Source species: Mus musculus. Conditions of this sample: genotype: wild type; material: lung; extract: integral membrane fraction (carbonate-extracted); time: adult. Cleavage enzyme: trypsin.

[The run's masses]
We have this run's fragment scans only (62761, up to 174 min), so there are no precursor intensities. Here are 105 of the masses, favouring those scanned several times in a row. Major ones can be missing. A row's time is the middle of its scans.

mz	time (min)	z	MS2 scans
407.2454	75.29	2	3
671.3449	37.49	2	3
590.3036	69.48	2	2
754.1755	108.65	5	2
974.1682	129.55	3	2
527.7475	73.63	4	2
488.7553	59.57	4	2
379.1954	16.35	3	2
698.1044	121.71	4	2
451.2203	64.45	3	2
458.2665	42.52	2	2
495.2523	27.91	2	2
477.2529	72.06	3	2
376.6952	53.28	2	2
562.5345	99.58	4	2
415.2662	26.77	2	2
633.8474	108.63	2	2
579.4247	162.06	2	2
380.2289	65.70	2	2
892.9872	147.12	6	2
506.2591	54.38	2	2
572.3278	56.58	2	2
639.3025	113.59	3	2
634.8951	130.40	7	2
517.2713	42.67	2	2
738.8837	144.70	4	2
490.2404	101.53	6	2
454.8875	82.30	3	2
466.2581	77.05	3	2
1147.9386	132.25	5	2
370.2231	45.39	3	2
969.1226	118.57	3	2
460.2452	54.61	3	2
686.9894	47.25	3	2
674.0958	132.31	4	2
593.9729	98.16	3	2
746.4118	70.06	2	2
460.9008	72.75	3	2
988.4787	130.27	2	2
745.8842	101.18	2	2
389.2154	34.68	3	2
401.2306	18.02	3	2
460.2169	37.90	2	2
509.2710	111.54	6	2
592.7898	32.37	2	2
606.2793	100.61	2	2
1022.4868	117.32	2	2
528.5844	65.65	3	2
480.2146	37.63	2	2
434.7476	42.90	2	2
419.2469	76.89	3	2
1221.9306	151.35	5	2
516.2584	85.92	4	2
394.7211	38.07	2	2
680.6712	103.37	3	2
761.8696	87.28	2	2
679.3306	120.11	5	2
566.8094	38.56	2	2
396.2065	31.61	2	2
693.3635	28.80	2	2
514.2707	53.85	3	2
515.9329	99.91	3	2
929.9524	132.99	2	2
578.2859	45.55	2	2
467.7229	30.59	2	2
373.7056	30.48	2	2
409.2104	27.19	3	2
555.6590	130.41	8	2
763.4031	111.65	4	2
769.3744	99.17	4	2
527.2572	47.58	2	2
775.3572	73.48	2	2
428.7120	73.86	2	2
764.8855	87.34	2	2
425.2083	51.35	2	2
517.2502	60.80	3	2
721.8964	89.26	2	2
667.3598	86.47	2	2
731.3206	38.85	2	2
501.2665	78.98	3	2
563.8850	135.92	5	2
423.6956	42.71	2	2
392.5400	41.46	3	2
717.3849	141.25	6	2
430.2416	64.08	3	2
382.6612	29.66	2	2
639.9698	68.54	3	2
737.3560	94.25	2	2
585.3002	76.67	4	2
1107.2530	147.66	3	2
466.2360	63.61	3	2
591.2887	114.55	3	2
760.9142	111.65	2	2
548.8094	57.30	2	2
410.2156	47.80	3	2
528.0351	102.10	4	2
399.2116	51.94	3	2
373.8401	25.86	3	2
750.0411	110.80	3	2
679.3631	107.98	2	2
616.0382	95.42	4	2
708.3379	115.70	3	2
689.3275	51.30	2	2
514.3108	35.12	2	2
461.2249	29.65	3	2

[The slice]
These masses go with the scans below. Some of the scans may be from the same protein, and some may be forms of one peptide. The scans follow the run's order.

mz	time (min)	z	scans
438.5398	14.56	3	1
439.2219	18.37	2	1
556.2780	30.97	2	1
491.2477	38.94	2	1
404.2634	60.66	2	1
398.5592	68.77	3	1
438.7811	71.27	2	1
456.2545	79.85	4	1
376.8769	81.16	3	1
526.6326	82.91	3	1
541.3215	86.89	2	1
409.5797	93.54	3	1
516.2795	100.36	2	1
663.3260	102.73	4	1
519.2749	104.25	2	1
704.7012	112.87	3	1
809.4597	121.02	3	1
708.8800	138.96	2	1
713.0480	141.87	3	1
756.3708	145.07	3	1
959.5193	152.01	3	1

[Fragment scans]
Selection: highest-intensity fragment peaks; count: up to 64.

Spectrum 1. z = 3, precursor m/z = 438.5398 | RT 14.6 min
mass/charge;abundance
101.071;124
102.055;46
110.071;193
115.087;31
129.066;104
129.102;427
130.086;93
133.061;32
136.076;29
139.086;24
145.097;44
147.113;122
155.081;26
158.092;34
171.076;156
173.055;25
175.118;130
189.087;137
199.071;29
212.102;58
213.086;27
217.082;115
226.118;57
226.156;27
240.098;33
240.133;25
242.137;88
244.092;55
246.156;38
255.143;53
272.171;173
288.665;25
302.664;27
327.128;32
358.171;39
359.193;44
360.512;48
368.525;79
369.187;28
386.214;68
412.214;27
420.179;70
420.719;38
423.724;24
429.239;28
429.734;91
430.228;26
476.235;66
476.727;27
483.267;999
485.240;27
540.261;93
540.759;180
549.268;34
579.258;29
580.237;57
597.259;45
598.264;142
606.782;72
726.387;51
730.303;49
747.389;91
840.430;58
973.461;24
Peptide matches:
* TDQENKDPNPR (99%)
Matched peaks: Q immonium at 101.071 | E immonium at 102.055 | y1-NH3 at 158.092 | y1 at 175.118 | a2 at 189.087 | b2-H2O at 199.071 | int(PN) at 212.102 | int(DP) at 213.086 | b2 at 217.082 | y4++ at 242.137 | int(DQ) at 244.092 | y2-NH3 at 255.143 | y2 at 272.171 | b3-H2O at 327.128 | int(NKD) at 358.171 | y3-NH3 at 369.187 | y3 at 386.214 | y7++ at 420.719 | y8-H2O++ at 476.235 | y8-NH3++ at 476.727 | y4 at 483.267 | y8++ at 485.240 | y9-H2O++ at 540.261 | y9-NH3++ at 540.759 | y9++ at 549.268 | y10-NH3++ at 598.264 | y10++ at 606.782 | y6 at 726.387 | y7 at 840.430

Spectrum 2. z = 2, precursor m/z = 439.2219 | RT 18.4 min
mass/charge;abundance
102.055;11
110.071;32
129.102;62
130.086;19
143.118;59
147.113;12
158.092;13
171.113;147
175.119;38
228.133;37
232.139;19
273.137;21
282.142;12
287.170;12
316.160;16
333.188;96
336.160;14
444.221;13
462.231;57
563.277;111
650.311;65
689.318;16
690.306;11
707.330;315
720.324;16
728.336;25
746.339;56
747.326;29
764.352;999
Peptide matches:
* IGGSTETGR (99%)
Matched peaks: E immonium at 102.055 | a2 at 143.118 | y1-NH3 at 158.092 | b2 at 171.113 | y1 at 175.119 | b3 at 228.133 | y2 at 232.139 | y5-H2O++ at 273.137 | y5++ at 282.142 | y3-NH3 at 316.160 | y3 at 333.188 | y4-H2O at 444.221 | y4 at 462.231 | y5 at 563.277 | y6 at 650.311 | y7-H2O at 689.318 | y7-NH3 at 690.306 | y7 at 707.330 | y8-H2O at 746.339 | y8-NH3 at 747.326 | y8 at 764.352

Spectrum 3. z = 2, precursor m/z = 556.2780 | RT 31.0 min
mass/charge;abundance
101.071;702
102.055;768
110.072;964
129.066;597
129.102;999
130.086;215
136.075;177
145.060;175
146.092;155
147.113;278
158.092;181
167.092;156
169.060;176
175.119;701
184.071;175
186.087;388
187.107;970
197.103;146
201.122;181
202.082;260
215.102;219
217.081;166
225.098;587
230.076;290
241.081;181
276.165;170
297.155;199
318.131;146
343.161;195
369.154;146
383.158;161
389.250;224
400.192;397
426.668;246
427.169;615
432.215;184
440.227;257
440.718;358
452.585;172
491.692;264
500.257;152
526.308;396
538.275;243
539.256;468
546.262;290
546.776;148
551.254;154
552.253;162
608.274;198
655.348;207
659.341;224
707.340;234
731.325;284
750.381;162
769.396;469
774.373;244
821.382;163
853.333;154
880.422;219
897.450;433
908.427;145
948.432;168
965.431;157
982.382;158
Peptide matches:
* DVQNEHLTR (99%)
Matched peaks: Q immonium at 101.071 | E immonium at 102.055 | H immonium at 110.072 | y1-NH3 at 158.092 | y1 at 175.119 | a2 at 187.107 | b2 at 215.102 | y2 at 276.165 | b3 at 343.161 | y3 at 389.250 | y7-H2O++ at 440.227 | y7-NH3++ at 440.718 | y4 at 526.308 | y5 at 655.348 | y6 at 769.396 | y7-NH3 at 880.422 | y7 at 897.450

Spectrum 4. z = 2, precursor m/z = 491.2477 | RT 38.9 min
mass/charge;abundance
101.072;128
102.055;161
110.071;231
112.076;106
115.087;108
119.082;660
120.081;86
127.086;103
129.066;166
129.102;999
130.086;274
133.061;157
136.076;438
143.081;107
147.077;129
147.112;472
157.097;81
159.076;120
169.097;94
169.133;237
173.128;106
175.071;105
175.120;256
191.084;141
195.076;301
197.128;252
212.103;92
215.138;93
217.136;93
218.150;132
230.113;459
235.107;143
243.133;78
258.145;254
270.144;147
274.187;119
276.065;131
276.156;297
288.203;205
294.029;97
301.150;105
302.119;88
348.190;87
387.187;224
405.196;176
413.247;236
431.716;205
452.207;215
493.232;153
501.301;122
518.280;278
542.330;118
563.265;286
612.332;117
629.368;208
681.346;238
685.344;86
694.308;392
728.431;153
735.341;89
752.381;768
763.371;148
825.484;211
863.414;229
Peptide matches:
* TQAYLEEK (99%)
Matched peaks: Q immonium at 101.072 | E immonium at 102.055 | y1-H2O at 129.102 | y1-NH3 at 130.086 | Y immonium at 136.076 | y1 at 147.112 | b2-H2O at 212.103 | b2 at 230.113 | y2-H2O at 258.145 | y2 at 276.156 | b3 at 301.150 | int(AYL) at 348.190 | y3-H2O at 387.187 | y3 at 405.196 | y7-H2O++ at 431.716 | y4 at 518.280 | y5 at 681.346 | y6 at 752.381 | y7-NH3 at 863.414

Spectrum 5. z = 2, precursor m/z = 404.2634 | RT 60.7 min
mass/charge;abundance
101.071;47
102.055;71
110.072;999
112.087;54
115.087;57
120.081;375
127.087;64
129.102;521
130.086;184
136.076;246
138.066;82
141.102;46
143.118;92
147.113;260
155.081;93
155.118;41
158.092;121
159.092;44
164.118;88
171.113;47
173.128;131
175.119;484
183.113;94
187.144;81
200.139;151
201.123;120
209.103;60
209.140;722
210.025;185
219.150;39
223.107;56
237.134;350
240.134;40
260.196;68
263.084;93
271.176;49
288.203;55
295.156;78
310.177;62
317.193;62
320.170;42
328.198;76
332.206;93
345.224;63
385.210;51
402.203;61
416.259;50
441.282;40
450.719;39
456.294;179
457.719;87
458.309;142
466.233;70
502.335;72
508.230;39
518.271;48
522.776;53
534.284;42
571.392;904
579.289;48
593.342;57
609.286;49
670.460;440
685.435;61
Peptide matches:
* HVLLGLR (99%)
Matched peaks: H immonium at 110.072 | R-NH3 immonium at 112.087 | int(LG-CO) at 143.118 | y1-NH3 at 158.092 | int(LG) at 171.113 | y1 at 175.119 | a2 at 209.140 | b2 at 237.134 | y2-NH3 at 271.176 | y2 at 288.203 | y3-NH3 at 328.198 | b3-H2O at 332.206 | y3 at 345.224 | y4-NH3 at 441.282 | y4 at 458.309 | y5 at 571.392 | y6 at 670.460

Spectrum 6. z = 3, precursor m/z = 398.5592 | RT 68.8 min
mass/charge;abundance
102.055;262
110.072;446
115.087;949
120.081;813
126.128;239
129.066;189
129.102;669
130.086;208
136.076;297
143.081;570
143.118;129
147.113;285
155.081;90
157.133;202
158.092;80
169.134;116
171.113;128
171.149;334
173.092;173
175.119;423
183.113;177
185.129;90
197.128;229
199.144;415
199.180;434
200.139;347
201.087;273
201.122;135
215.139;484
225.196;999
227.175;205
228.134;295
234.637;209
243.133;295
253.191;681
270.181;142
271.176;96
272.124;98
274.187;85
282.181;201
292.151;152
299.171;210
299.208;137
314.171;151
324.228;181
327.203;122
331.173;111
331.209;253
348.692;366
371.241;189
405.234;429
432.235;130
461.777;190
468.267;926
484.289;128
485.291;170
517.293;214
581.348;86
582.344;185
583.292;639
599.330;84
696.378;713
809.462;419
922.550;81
Peptide matches:
* AAELLLDHGVR (99%)
Matched peaks: E immonium at 102.055 | H immonium at 110.072 | a2 at 115.087 | b2 at 143.081 | y1-NH3 at 158.092 | y1 at 175.119 | y4++ at 234.637 | b3 at 272.124 | y2 at 274.187 | y5++ at 292.151 | int(AEL) at 314.171 | y3 at 331.209 | y6++ at 348.692 | y7++ at 405.234 | b8++ at 432.235 | y8++ at 461.777 | y4 at 468.267 | y9-H2O++ at 517.293 | y5 at 583.292 | y6 at 696.378 | y7 at 809.462 | y8 at 922.550

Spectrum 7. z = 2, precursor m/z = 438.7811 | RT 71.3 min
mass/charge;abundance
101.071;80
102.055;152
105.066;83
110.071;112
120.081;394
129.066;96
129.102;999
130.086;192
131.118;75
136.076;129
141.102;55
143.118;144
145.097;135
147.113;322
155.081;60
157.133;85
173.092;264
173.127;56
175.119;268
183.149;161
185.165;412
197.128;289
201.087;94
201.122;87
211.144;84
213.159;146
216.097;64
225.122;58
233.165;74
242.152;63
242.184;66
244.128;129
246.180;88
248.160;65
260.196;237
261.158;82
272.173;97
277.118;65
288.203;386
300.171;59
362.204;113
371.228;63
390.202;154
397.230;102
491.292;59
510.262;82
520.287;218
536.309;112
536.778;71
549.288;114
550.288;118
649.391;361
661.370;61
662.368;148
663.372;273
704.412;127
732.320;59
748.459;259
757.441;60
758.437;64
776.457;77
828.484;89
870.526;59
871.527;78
Peptide matches:
* KVLFELK (99%)
Matched peaks: E immonium at 102.055 | F immonium at 120.081 | y1-H2O at 129.102 | y1-NH3 at 130.086 | y1 at 147.113 | b2-NH3 at 211.144 | y2-H2O at 242.184 | y2 at 260.196 | y3-H2O at 371.228 | int(LFE) at 390.202 | y4 at 536.309 | y5 at 649.391 | y6 at 748.459

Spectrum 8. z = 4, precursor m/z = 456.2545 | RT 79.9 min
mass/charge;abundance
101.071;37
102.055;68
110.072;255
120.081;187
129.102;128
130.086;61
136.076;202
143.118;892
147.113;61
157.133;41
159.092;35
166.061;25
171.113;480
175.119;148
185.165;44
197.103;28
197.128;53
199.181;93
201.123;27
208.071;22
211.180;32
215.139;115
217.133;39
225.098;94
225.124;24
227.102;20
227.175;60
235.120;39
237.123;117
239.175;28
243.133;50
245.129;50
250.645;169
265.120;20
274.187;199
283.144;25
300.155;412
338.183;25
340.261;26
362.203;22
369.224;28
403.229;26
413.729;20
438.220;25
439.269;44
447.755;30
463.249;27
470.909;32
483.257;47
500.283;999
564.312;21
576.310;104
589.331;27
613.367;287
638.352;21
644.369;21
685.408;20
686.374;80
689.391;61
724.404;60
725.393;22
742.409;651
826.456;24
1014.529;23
Peptide matches:
* LLSHPFLSTHLGSSVAR (99%)
Matched peaks: H immonium at 110.072 | F immonium at 120.081 | y1 at 175.119 | a2 at 199.181 | b4-H2O++ at 217.133 | b2 at 227.175 | y8++ at 413.729 | y11++ at 564.312 | y6 at 576.310 | y13++ at 686.374 | y7 at 689.391 | y8 at 826.456 | y10 at 1014.529

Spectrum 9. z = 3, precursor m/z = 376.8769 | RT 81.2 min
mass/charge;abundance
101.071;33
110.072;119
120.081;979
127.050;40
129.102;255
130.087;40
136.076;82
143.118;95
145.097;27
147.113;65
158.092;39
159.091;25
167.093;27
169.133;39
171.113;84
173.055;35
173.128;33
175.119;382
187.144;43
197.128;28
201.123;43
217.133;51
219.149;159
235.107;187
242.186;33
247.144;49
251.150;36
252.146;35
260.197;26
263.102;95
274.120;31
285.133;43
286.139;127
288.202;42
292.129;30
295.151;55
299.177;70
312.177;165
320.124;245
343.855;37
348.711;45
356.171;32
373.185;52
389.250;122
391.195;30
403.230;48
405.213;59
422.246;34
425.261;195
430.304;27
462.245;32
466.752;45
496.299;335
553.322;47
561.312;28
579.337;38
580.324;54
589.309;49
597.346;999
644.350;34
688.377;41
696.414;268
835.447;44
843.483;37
Peptide matches:
* LGDFVTALHR (99%)
Matched peaks: H immonium at 110.072 | F immonium at 120.081 | a2 at 143.118 | y1-NH3 at 158.092 | b2 at 171.113 | int(GD) at 173.055 | int(VT-CO) at 173.128 | y1 at 175.119 | int(VT) at 201.123 | int(FV-CO) at 219.149 | int(DF-CO) at 235.107 | int(FV) at 247.144 | int(LH) at 251.150 | int(DF) at 263.102 | b3 at 286.139 | y2-NH3 at 295.151 | y5++ at 299.177 | y2 at 312.177 | int(GDF) at 320.124 | y6++ at 348.711 | y7++ at 422.246 | y3 at 425.261 | y4 at 496.299 | y5-H2O at 579.337 | y5-NH3 at 580.324 | y5 at 597.346 | y6 at 696.414 | y7 at 843.483

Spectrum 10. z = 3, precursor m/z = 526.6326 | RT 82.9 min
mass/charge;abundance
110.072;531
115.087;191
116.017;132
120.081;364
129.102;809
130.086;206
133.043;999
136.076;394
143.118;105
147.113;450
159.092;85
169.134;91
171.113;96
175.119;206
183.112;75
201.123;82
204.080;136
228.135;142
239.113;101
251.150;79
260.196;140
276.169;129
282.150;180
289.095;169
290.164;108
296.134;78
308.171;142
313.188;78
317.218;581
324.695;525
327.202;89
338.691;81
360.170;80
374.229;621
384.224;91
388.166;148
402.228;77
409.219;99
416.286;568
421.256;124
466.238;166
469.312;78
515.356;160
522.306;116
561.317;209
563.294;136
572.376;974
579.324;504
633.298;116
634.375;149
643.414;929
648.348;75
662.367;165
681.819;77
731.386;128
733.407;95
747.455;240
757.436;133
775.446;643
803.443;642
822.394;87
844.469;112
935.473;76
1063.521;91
Peptide matches:
* IGIHTGPVC(cam)AGVVGLK (99%)
Matched peaks: H immonium at 110.072 | y1-H2O at 129.102 | y1-NH3 at 130.086 | C(cam) immonium at 133.043 | a2 at 143.118 | y1 at 147.113 | b2 at 171.113 | int(AGV) at 228.135 | int(HT) at 239.113 | int(IH) at 251.150 | y2 at 260.196 | int(C(cam)AG) at 289.095 | b6++ at 290.164 | int(HTG) at 296.134 | int(GIH) at 308.171 | int(GVVG) at 313.188 | y3 at 317.218 | int(AGVV) at 327.202 | b7++ at 338.691 | int(VC(cam)AG) at 388.166 | y8++ at 402.228 | int(GIHT) at 409.219 | y4 at 416.286 | b4 at 421.256 | y5 at 515.356 | b5 at 522.306 | b6-H2O at 561.317 | y6 at 572.376 | b6 at 579.324 | y7 at 643.414 | a8 at 747.455 | b8-H2O at 757.436 | b8 at 775.446 | y8 at 803.443 | b9 at 935.473 | b11 at 1063.521

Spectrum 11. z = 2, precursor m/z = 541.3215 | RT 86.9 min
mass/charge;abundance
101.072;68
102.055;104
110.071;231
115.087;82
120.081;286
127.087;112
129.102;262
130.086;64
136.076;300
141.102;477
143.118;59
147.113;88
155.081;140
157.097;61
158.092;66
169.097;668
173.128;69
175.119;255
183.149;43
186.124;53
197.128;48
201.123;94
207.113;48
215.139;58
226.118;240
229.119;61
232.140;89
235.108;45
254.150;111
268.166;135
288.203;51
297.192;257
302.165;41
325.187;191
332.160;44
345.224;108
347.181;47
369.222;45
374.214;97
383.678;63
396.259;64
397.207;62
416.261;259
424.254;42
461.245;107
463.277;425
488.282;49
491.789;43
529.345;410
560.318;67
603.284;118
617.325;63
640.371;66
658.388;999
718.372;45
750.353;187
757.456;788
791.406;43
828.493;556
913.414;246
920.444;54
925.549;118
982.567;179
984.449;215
Peptide matches:
* VGPAVELALGR (99%)
Matched peaks: E immonium at 102.055 | int(GP-CO) at 127.087 | a2 at 129.102 | int(PA-CO) at 141.102 | int(GP) at 155.081 | b2 at 157.097 | y1-NH3 at 158.092 | int(PA) at 169.097 | y1 at 175.119 | int(VE-CO) at 201.123 | int(GPA) at 226.118 | int(VE) at 229.119 | y2 at 232.140 | b3 at 254.150 | int(PAV) at 268.166 | a4 at 297.192 | b4 at 325.187 | y3 at 345.224 | a5 at 396.259 | int(PAVE) at 397.207 | y4 at 416.261 | b5 at 424.254 | y9++ at 463.277 | y10++ at 491.789 | y5 at 529.345 | y6-H2O at 640.371 | y6 at 658.388 | y7 at 757.456 | y8 at 828.493 | y9 at 925.549 | y10 at 982.567

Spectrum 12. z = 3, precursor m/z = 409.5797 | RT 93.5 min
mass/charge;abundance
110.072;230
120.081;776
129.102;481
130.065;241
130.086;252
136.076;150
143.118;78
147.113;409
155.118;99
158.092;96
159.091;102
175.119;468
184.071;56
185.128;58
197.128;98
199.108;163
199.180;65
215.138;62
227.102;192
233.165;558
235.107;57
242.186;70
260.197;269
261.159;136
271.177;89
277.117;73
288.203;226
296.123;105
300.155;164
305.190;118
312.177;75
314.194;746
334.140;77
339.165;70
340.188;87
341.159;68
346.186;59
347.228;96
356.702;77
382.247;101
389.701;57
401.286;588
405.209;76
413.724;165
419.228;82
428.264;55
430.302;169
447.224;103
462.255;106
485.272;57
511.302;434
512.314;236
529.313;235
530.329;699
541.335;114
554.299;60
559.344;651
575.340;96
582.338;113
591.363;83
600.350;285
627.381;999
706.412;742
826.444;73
Peptide matches:
* KLWTAPELLR (99%)
Matched peaks: y1-NH3 at 158.092 | W immonium at 159.091 | y1 at 175.119 | int(PE-CO) at 199.108 | int(PE) at 227.102 | b2 at 242.186 | y2-NH3 at 271.177 | y2 at 288.203 | y5-H2O++ at 305.190 | y5++ at 314.194 | int(PEL) at 340.188 | y3 at 401.286 | b7-NH3++ at 405.209 | b7++ at 413.724 | b3 at 428.264 | b4-H2O at 511.302 | y4-H2O at 512.314 | b4 at 529.313 | y4 at 530.329 | b5-H2O at 582.338 | b5 at 600.350 | y5 at 627.381 | b7 at 826.444

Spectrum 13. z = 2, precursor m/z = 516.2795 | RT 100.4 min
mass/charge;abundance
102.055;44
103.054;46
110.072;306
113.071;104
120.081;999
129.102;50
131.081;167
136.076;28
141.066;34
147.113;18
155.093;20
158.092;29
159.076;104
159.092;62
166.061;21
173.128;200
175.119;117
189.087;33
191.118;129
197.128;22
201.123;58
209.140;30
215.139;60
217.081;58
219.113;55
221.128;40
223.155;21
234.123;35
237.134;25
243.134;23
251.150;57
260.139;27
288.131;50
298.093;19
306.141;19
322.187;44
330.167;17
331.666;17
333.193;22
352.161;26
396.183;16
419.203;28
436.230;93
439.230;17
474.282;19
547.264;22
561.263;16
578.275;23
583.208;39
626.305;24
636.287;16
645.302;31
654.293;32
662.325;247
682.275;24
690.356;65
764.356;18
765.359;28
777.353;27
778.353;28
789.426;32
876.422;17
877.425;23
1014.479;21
Peptide matches:
* ELVSELWR (90%)
Matched peaks: a1 at 102.055 | y1-NH3 at 158.092 | W immonium at 159.092 | y1 at 175.119 | a2 at 215.139 | b2 at 243.134 | y3 at 474.282 | y5 at 690.356 | y6 at 789.426
Another precursor seems to contribute: GTFASLSELHC(cam)DKLHVDPENFR [z=5] - b2 at 159.076 | y2 at 322.187 | y3 at 436.230 | y5 at 662.325 | y6 at 777.353 | y7 at 876.422

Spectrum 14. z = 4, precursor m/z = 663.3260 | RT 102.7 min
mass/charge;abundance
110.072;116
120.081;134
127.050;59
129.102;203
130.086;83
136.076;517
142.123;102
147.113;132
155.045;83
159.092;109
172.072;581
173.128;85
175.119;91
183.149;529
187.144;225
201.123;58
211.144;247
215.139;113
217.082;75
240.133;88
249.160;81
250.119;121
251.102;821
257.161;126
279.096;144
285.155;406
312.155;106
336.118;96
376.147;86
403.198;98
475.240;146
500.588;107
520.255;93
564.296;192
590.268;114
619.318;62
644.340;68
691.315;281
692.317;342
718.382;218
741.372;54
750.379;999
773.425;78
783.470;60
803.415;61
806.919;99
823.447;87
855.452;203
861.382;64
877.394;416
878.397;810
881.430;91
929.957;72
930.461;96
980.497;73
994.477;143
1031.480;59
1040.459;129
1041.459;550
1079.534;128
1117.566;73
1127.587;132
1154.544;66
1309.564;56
Peptide matches:
* ITDYGLESFRDPEPEQGHTLFAK (90%)
Matched peaks: H immonium at 110.072 | F immonium at 120.081 | y1-H2O at 129.102 | y1-NH3 at 130.086 | Y immonium at 136.076 | y1 at 147.113 | a2 at 187.144 | y2-NH3 at 201.123 | b2 at 215.139 | b3-H2O at 312.155 | int(DYG) at 336.118 | y10++ at 564.296 | b18+++ at 691.315 | y7 at 773.425 | y16++ at 929.957 | y16++ 13C at 930.461 | y17++ at 994.477 | y19++ at 1079.534 | y10 at 1127.587
Another precursor seems to contribute: GNLYWTDWNR [z=2] - b2 at 172.072 | y1 at 175.119 | b3 at 285.155 | y3 at 475.240 | y4 at 590.268 | y6 at 877.394 | y7 at 1040.459

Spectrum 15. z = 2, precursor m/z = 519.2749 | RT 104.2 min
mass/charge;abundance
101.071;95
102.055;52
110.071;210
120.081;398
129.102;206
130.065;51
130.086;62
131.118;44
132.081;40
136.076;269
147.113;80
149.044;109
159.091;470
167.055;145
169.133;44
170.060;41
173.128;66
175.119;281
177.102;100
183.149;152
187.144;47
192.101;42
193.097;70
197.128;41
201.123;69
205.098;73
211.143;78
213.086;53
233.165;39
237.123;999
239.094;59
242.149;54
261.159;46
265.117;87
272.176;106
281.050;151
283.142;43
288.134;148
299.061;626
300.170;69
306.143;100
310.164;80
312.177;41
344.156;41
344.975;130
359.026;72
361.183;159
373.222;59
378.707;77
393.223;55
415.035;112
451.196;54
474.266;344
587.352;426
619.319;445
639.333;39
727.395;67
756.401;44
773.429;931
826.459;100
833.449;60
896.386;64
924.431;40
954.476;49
Peptide matches:
* TYWLLGER (99%)
Matched peaks: E immonium at 102.055 | Y immonium at 136.076 | W immonium at 159.091 | y1 at 175.119 | a2 at 237.123 | b2 at 265.117 | int(WL-CO) at 272.176 | int(WL) at 300.170 | y3-NH3 at 344.156 | y3 at 361.183 | y6-NH3++ at 378.707 | b3 at 451.196 | y4 at 474.266 | y5 at 587.352 | y6-NH3 at 756.401 | y6 at 773.429

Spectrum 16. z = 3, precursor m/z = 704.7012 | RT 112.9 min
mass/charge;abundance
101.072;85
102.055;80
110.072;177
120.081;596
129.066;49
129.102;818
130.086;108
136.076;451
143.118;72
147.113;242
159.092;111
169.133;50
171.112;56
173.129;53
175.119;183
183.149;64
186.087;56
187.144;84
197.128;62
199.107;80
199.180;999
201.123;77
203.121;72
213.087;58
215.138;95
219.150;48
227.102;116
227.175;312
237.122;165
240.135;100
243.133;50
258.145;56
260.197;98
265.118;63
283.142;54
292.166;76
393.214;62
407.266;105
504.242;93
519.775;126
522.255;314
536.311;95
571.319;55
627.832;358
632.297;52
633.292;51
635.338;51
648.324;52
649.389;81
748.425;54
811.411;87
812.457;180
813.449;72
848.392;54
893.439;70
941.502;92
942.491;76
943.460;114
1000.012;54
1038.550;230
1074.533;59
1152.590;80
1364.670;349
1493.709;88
Peptide matches:
* IITYKEPDNPEYLEFLK (99%)
Matched peaks: E immonium at 102.055 | F immonium at 120.081 | y1-H2O at 129.102 | y1-NH3 at 130.086 | Y immonium at 136.076 | y1 at 147.113 | int(IT-CO) at 187.144 | int(IT-H2O) at 197.128 | int(EP-CO) at 199.107 | a2 at 199.180 | int(PD) at 213.087 | int(IT) at 215.138 | int(EP) at 227.102 | b2 at 227.175 | int(TY-CO) at 237.122 | int(KE-H2O) at 240.135 | int(LE) at 243.133 | int(KE) at 258.145 | y2 at 260.197 | int(TY) at 265.118 | int(YK) at 292.166 | int(TYK) at 393.214 | y3 at 407.266 | y8++ at 519.775 | int(TYKE) at 522.255 | y4 at 536.311 | int(PEYLE) at 632.297 | y5 at 649.389 | b6 at 748.425 | y13++ at 811.411 | y6 at 812.457 | y7 at 941.502 | b8-H2O at 942.491 | y15++ at 943.460 | y16++ at 1000.012 | y8 at 1038.550 | b9 at 1074.533 | y9 at 1152.590 | y11 at 1364.670 | y12 at 1493.709

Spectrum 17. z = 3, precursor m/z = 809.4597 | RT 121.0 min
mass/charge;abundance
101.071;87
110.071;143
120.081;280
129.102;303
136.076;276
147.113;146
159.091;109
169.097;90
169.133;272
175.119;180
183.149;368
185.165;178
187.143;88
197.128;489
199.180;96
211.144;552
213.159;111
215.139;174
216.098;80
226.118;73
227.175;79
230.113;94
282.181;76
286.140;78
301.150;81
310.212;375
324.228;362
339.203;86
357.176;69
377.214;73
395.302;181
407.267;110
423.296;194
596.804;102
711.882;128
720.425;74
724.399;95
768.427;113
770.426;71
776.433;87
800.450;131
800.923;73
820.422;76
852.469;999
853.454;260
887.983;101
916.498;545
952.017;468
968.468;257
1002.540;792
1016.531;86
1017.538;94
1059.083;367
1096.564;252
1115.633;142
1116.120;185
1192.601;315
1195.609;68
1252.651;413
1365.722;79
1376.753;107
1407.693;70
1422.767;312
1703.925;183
Peptide matches:
* VPLLTAGAPALGIGVKDEYALTTR (99%)
Matched peaks: Y immonium at 136.076 | int(AP) at 169.097 | a2 at 169.133 | y1 at 175.119 | int(PL-CO) at 183.149 | int(LT-CO) at 187.143 | b2 at 197.128 | int(LL-CO) at 199.180 | int(PL) at 211.144 | int(LT) at 215.139 | int(GAP) at 226.118 | int(LL) at 227.175 | int(TAG) at 230.113 | int(PAL) at 282.181 | int(TAGA) at 301.150 | b3 at 310.212 | int(PLL) at 324.228 | int(PALG) at 339.203 | y3 at 377.214 | a4 at 395.302 | b4 at 423.296 | y13++ at 711.882 | y6 at 724.399 | y14++ at 768.427 | y23+++ at 776.433 | y16++ at 852.469 | y17++ at 887.983 | y18++ at 916.498 | y19++ at 952.017 | y8 at 968.468 | y20++ at 1002.540 | y21++ at 1059.083 | y9 at 1096.564 | y22++ at 1115.633 | y11 at 1252.651 | y13 at 1422.767 | y16 at 1703.925

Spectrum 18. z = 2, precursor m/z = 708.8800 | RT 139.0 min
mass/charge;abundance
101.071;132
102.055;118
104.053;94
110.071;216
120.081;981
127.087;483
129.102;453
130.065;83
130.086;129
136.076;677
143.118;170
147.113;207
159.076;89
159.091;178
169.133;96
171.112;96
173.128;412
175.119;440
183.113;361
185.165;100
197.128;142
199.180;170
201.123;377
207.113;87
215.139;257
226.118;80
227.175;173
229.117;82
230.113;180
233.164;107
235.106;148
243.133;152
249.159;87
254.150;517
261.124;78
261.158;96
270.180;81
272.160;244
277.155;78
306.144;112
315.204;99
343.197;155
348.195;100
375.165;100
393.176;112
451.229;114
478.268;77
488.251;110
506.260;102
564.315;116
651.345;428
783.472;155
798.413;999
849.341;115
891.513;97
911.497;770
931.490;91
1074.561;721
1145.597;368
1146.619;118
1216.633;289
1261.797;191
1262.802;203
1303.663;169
Peptide matches:
* LSAAYLFSLFER (99%)
Matched peaks: E immonium at 102.055 | F immonium at 120.081 | Y immonium at 136.076 | int(SA) at 159.076 | a2 at 173.128 | y1 at 175.119 | b2-H2O at 183.113 | b2 at 201.123 | int(AY-CO) at 207.113 | int(SAA) at 230.113 | int(LF-CO) at 233.164 | int(AY) at 235.106 | int(YL-CO) at 249.159 | b3-H2O at 254.150 | int(LF) at 261.158 | b3 at 272.160 | int(YL) at 277.155 | int(AAY) at 306.144 | a4 at 315.204 | b4 at 343.197 | int(SAAY) at 393.176 | y3 at 451.229 | a5 at 478.268 | b5-H2O at 488.251 | b5 at 506.260 | y4 at 564.315 | y5 at 651.345 | y6 at 798.413 | y7 at 911.497 | y8 at 1074.561 | y9 at 1145.597 | y10 at 1216.633 | y11 at 1303.663

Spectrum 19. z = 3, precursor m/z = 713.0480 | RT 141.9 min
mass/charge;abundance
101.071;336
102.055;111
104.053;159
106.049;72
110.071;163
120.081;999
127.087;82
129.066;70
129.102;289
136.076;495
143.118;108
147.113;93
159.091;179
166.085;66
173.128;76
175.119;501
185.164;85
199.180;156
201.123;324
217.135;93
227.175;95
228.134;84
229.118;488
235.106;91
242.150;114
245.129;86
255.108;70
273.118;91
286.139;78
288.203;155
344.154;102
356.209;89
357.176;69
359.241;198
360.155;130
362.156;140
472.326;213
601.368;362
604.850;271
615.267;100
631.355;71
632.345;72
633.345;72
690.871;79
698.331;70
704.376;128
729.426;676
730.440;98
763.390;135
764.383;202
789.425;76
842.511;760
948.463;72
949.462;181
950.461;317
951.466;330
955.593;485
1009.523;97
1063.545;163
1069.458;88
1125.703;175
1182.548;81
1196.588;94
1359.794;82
Peptide matches:
* GSQAGDVYSFGIILQEIALR (99%)
Matched peaks: Q immonium at 101.071 | E immonium at 102.055 | F immonium at 120.081 | int(AG) at 129.066 | Y immonium at 136.076 | y1 at 175.119 | int(II-CO) at 199.180 | int(II) at 227.175 | int(SF) at 235.106 | int(LQ) at 242.150 | b3-H2O at 255.108 | b3 at 273.118 | y2 at 288.203 | b4 at 344.154 | y6-H2O++ at 356.209 | y3 at 359.241 | y4 at 472.326 | y5 at 601.368 | b7 at 615.267 | y6 at 729.426 | y7 at 842.511 | y8 at 955.593 | b11 at 1069.458 | y10 at 1125.703 | b12 at 1182.548 | y12 at 1359.794

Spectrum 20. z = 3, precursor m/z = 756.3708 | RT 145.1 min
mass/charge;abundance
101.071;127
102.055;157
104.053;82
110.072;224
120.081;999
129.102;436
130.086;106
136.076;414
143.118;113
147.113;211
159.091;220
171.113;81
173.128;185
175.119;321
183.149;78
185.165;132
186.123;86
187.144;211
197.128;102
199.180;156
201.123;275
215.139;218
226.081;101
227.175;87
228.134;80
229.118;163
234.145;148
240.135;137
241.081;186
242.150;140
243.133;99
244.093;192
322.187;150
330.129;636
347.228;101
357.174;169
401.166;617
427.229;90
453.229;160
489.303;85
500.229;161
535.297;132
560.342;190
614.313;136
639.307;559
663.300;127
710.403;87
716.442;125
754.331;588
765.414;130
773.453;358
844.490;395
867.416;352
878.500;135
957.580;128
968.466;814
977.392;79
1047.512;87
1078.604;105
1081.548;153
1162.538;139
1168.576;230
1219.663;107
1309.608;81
Peptide matches:
* GSLQDILENESITLDWMFR (99%)
Matched peaks: Q immonium at 101.071 | E immonium at 102.055 | M immonium at 104.053 | F immonium at 120.081 | W immonium at 159.091 | y1 at 175.119 | b3-H2O at 240.135 | y2 at 322.187 | int(LQD) at 357.174 | y3 at 453.229 | b6 at 614.313 | y4 at 639.307 | y5 at 754.331 | y6 at 867.416 | y7 at 968.466 | y8 at 1081.548 | y9 at 1168.576

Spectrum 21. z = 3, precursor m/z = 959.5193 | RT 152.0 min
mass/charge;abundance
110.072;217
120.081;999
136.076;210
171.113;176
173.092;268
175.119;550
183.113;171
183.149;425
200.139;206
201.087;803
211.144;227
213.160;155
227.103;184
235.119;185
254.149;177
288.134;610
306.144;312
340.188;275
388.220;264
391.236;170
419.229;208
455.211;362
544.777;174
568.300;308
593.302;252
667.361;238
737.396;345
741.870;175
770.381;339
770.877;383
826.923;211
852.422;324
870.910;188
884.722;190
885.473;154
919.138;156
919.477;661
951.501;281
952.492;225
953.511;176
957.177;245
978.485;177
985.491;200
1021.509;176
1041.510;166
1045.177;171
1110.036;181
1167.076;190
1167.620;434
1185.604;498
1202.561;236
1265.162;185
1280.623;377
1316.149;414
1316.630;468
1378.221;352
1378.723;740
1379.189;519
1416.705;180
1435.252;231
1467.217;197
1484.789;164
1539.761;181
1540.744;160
Peptide matches: unassigned

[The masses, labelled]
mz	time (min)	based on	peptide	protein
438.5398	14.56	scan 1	TDQENKDPNPR	Ppp1r16b
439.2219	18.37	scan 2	IGGSTETGR	Stt3a
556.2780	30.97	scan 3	DVQNEHLTR	Npr1
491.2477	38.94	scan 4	TQAYLEEK	Npr1 (or a close relative)
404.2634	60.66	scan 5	HVLLGLR	Frmd8
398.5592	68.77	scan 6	AAELLLDHGVR	Ppp1r16b
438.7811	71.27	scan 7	KVLFELK	Npr1
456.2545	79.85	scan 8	LLSHPFLSTHLGSSVAR	Ppp1r16b
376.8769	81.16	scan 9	LGDFVTALHR	Npr1
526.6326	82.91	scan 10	IGIHTGPVC(cam)AGVVGLK	Npr1
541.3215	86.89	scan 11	VGPAVELALGR	Npr1
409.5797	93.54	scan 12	KLWTAPELLR	Npr1
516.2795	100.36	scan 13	ELVSELWR	Npr1
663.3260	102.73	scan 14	ITDYGLESFRDPEPEQGHTLFAK	Npr1
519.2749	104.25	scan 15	TYWLLGER	Npr1
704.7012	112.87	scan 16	IITYKEPDNPEYLEFLK	Npr1
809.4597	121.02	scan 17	VPLLTAGAPALGIGVKDEYALTTR	Npr1
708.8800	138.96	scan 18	LSAAYLFSLFER	Abcb4
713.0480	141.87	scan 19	GSQAGDVYSFGIILQEIALR	Npr1
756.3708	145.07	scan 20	GSLQDILENESITLDWMFR	Npr1
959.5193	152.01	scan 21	unknown	-

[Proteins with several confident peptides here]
- Scans 1, 6 and 8: 3 peptides of Protein phosphatase 1 regulatory inhibitor subunit 16B (Ppp1r16b, Q8VHQ3). These scans cover residues 244-254, 392-402 and 493-509 of its 568 residues.
- Scans 3, 4, 7, 9, 10, 11, 12, 13, 14, 15, 16, 17, 19 and 20: 14 peptides of Atrial natriuretic peptide receptor 1 (Npr1, P18293). These scans cover residues 51-61, 130-153, 161-170, 307-323, 498-505, 575-581, 585-593, 614-632, 672-704, 712-731, 831-838, 969-984 and 1044-1051 of its 1057 residues. 1 of the peptides could also come from a close relative.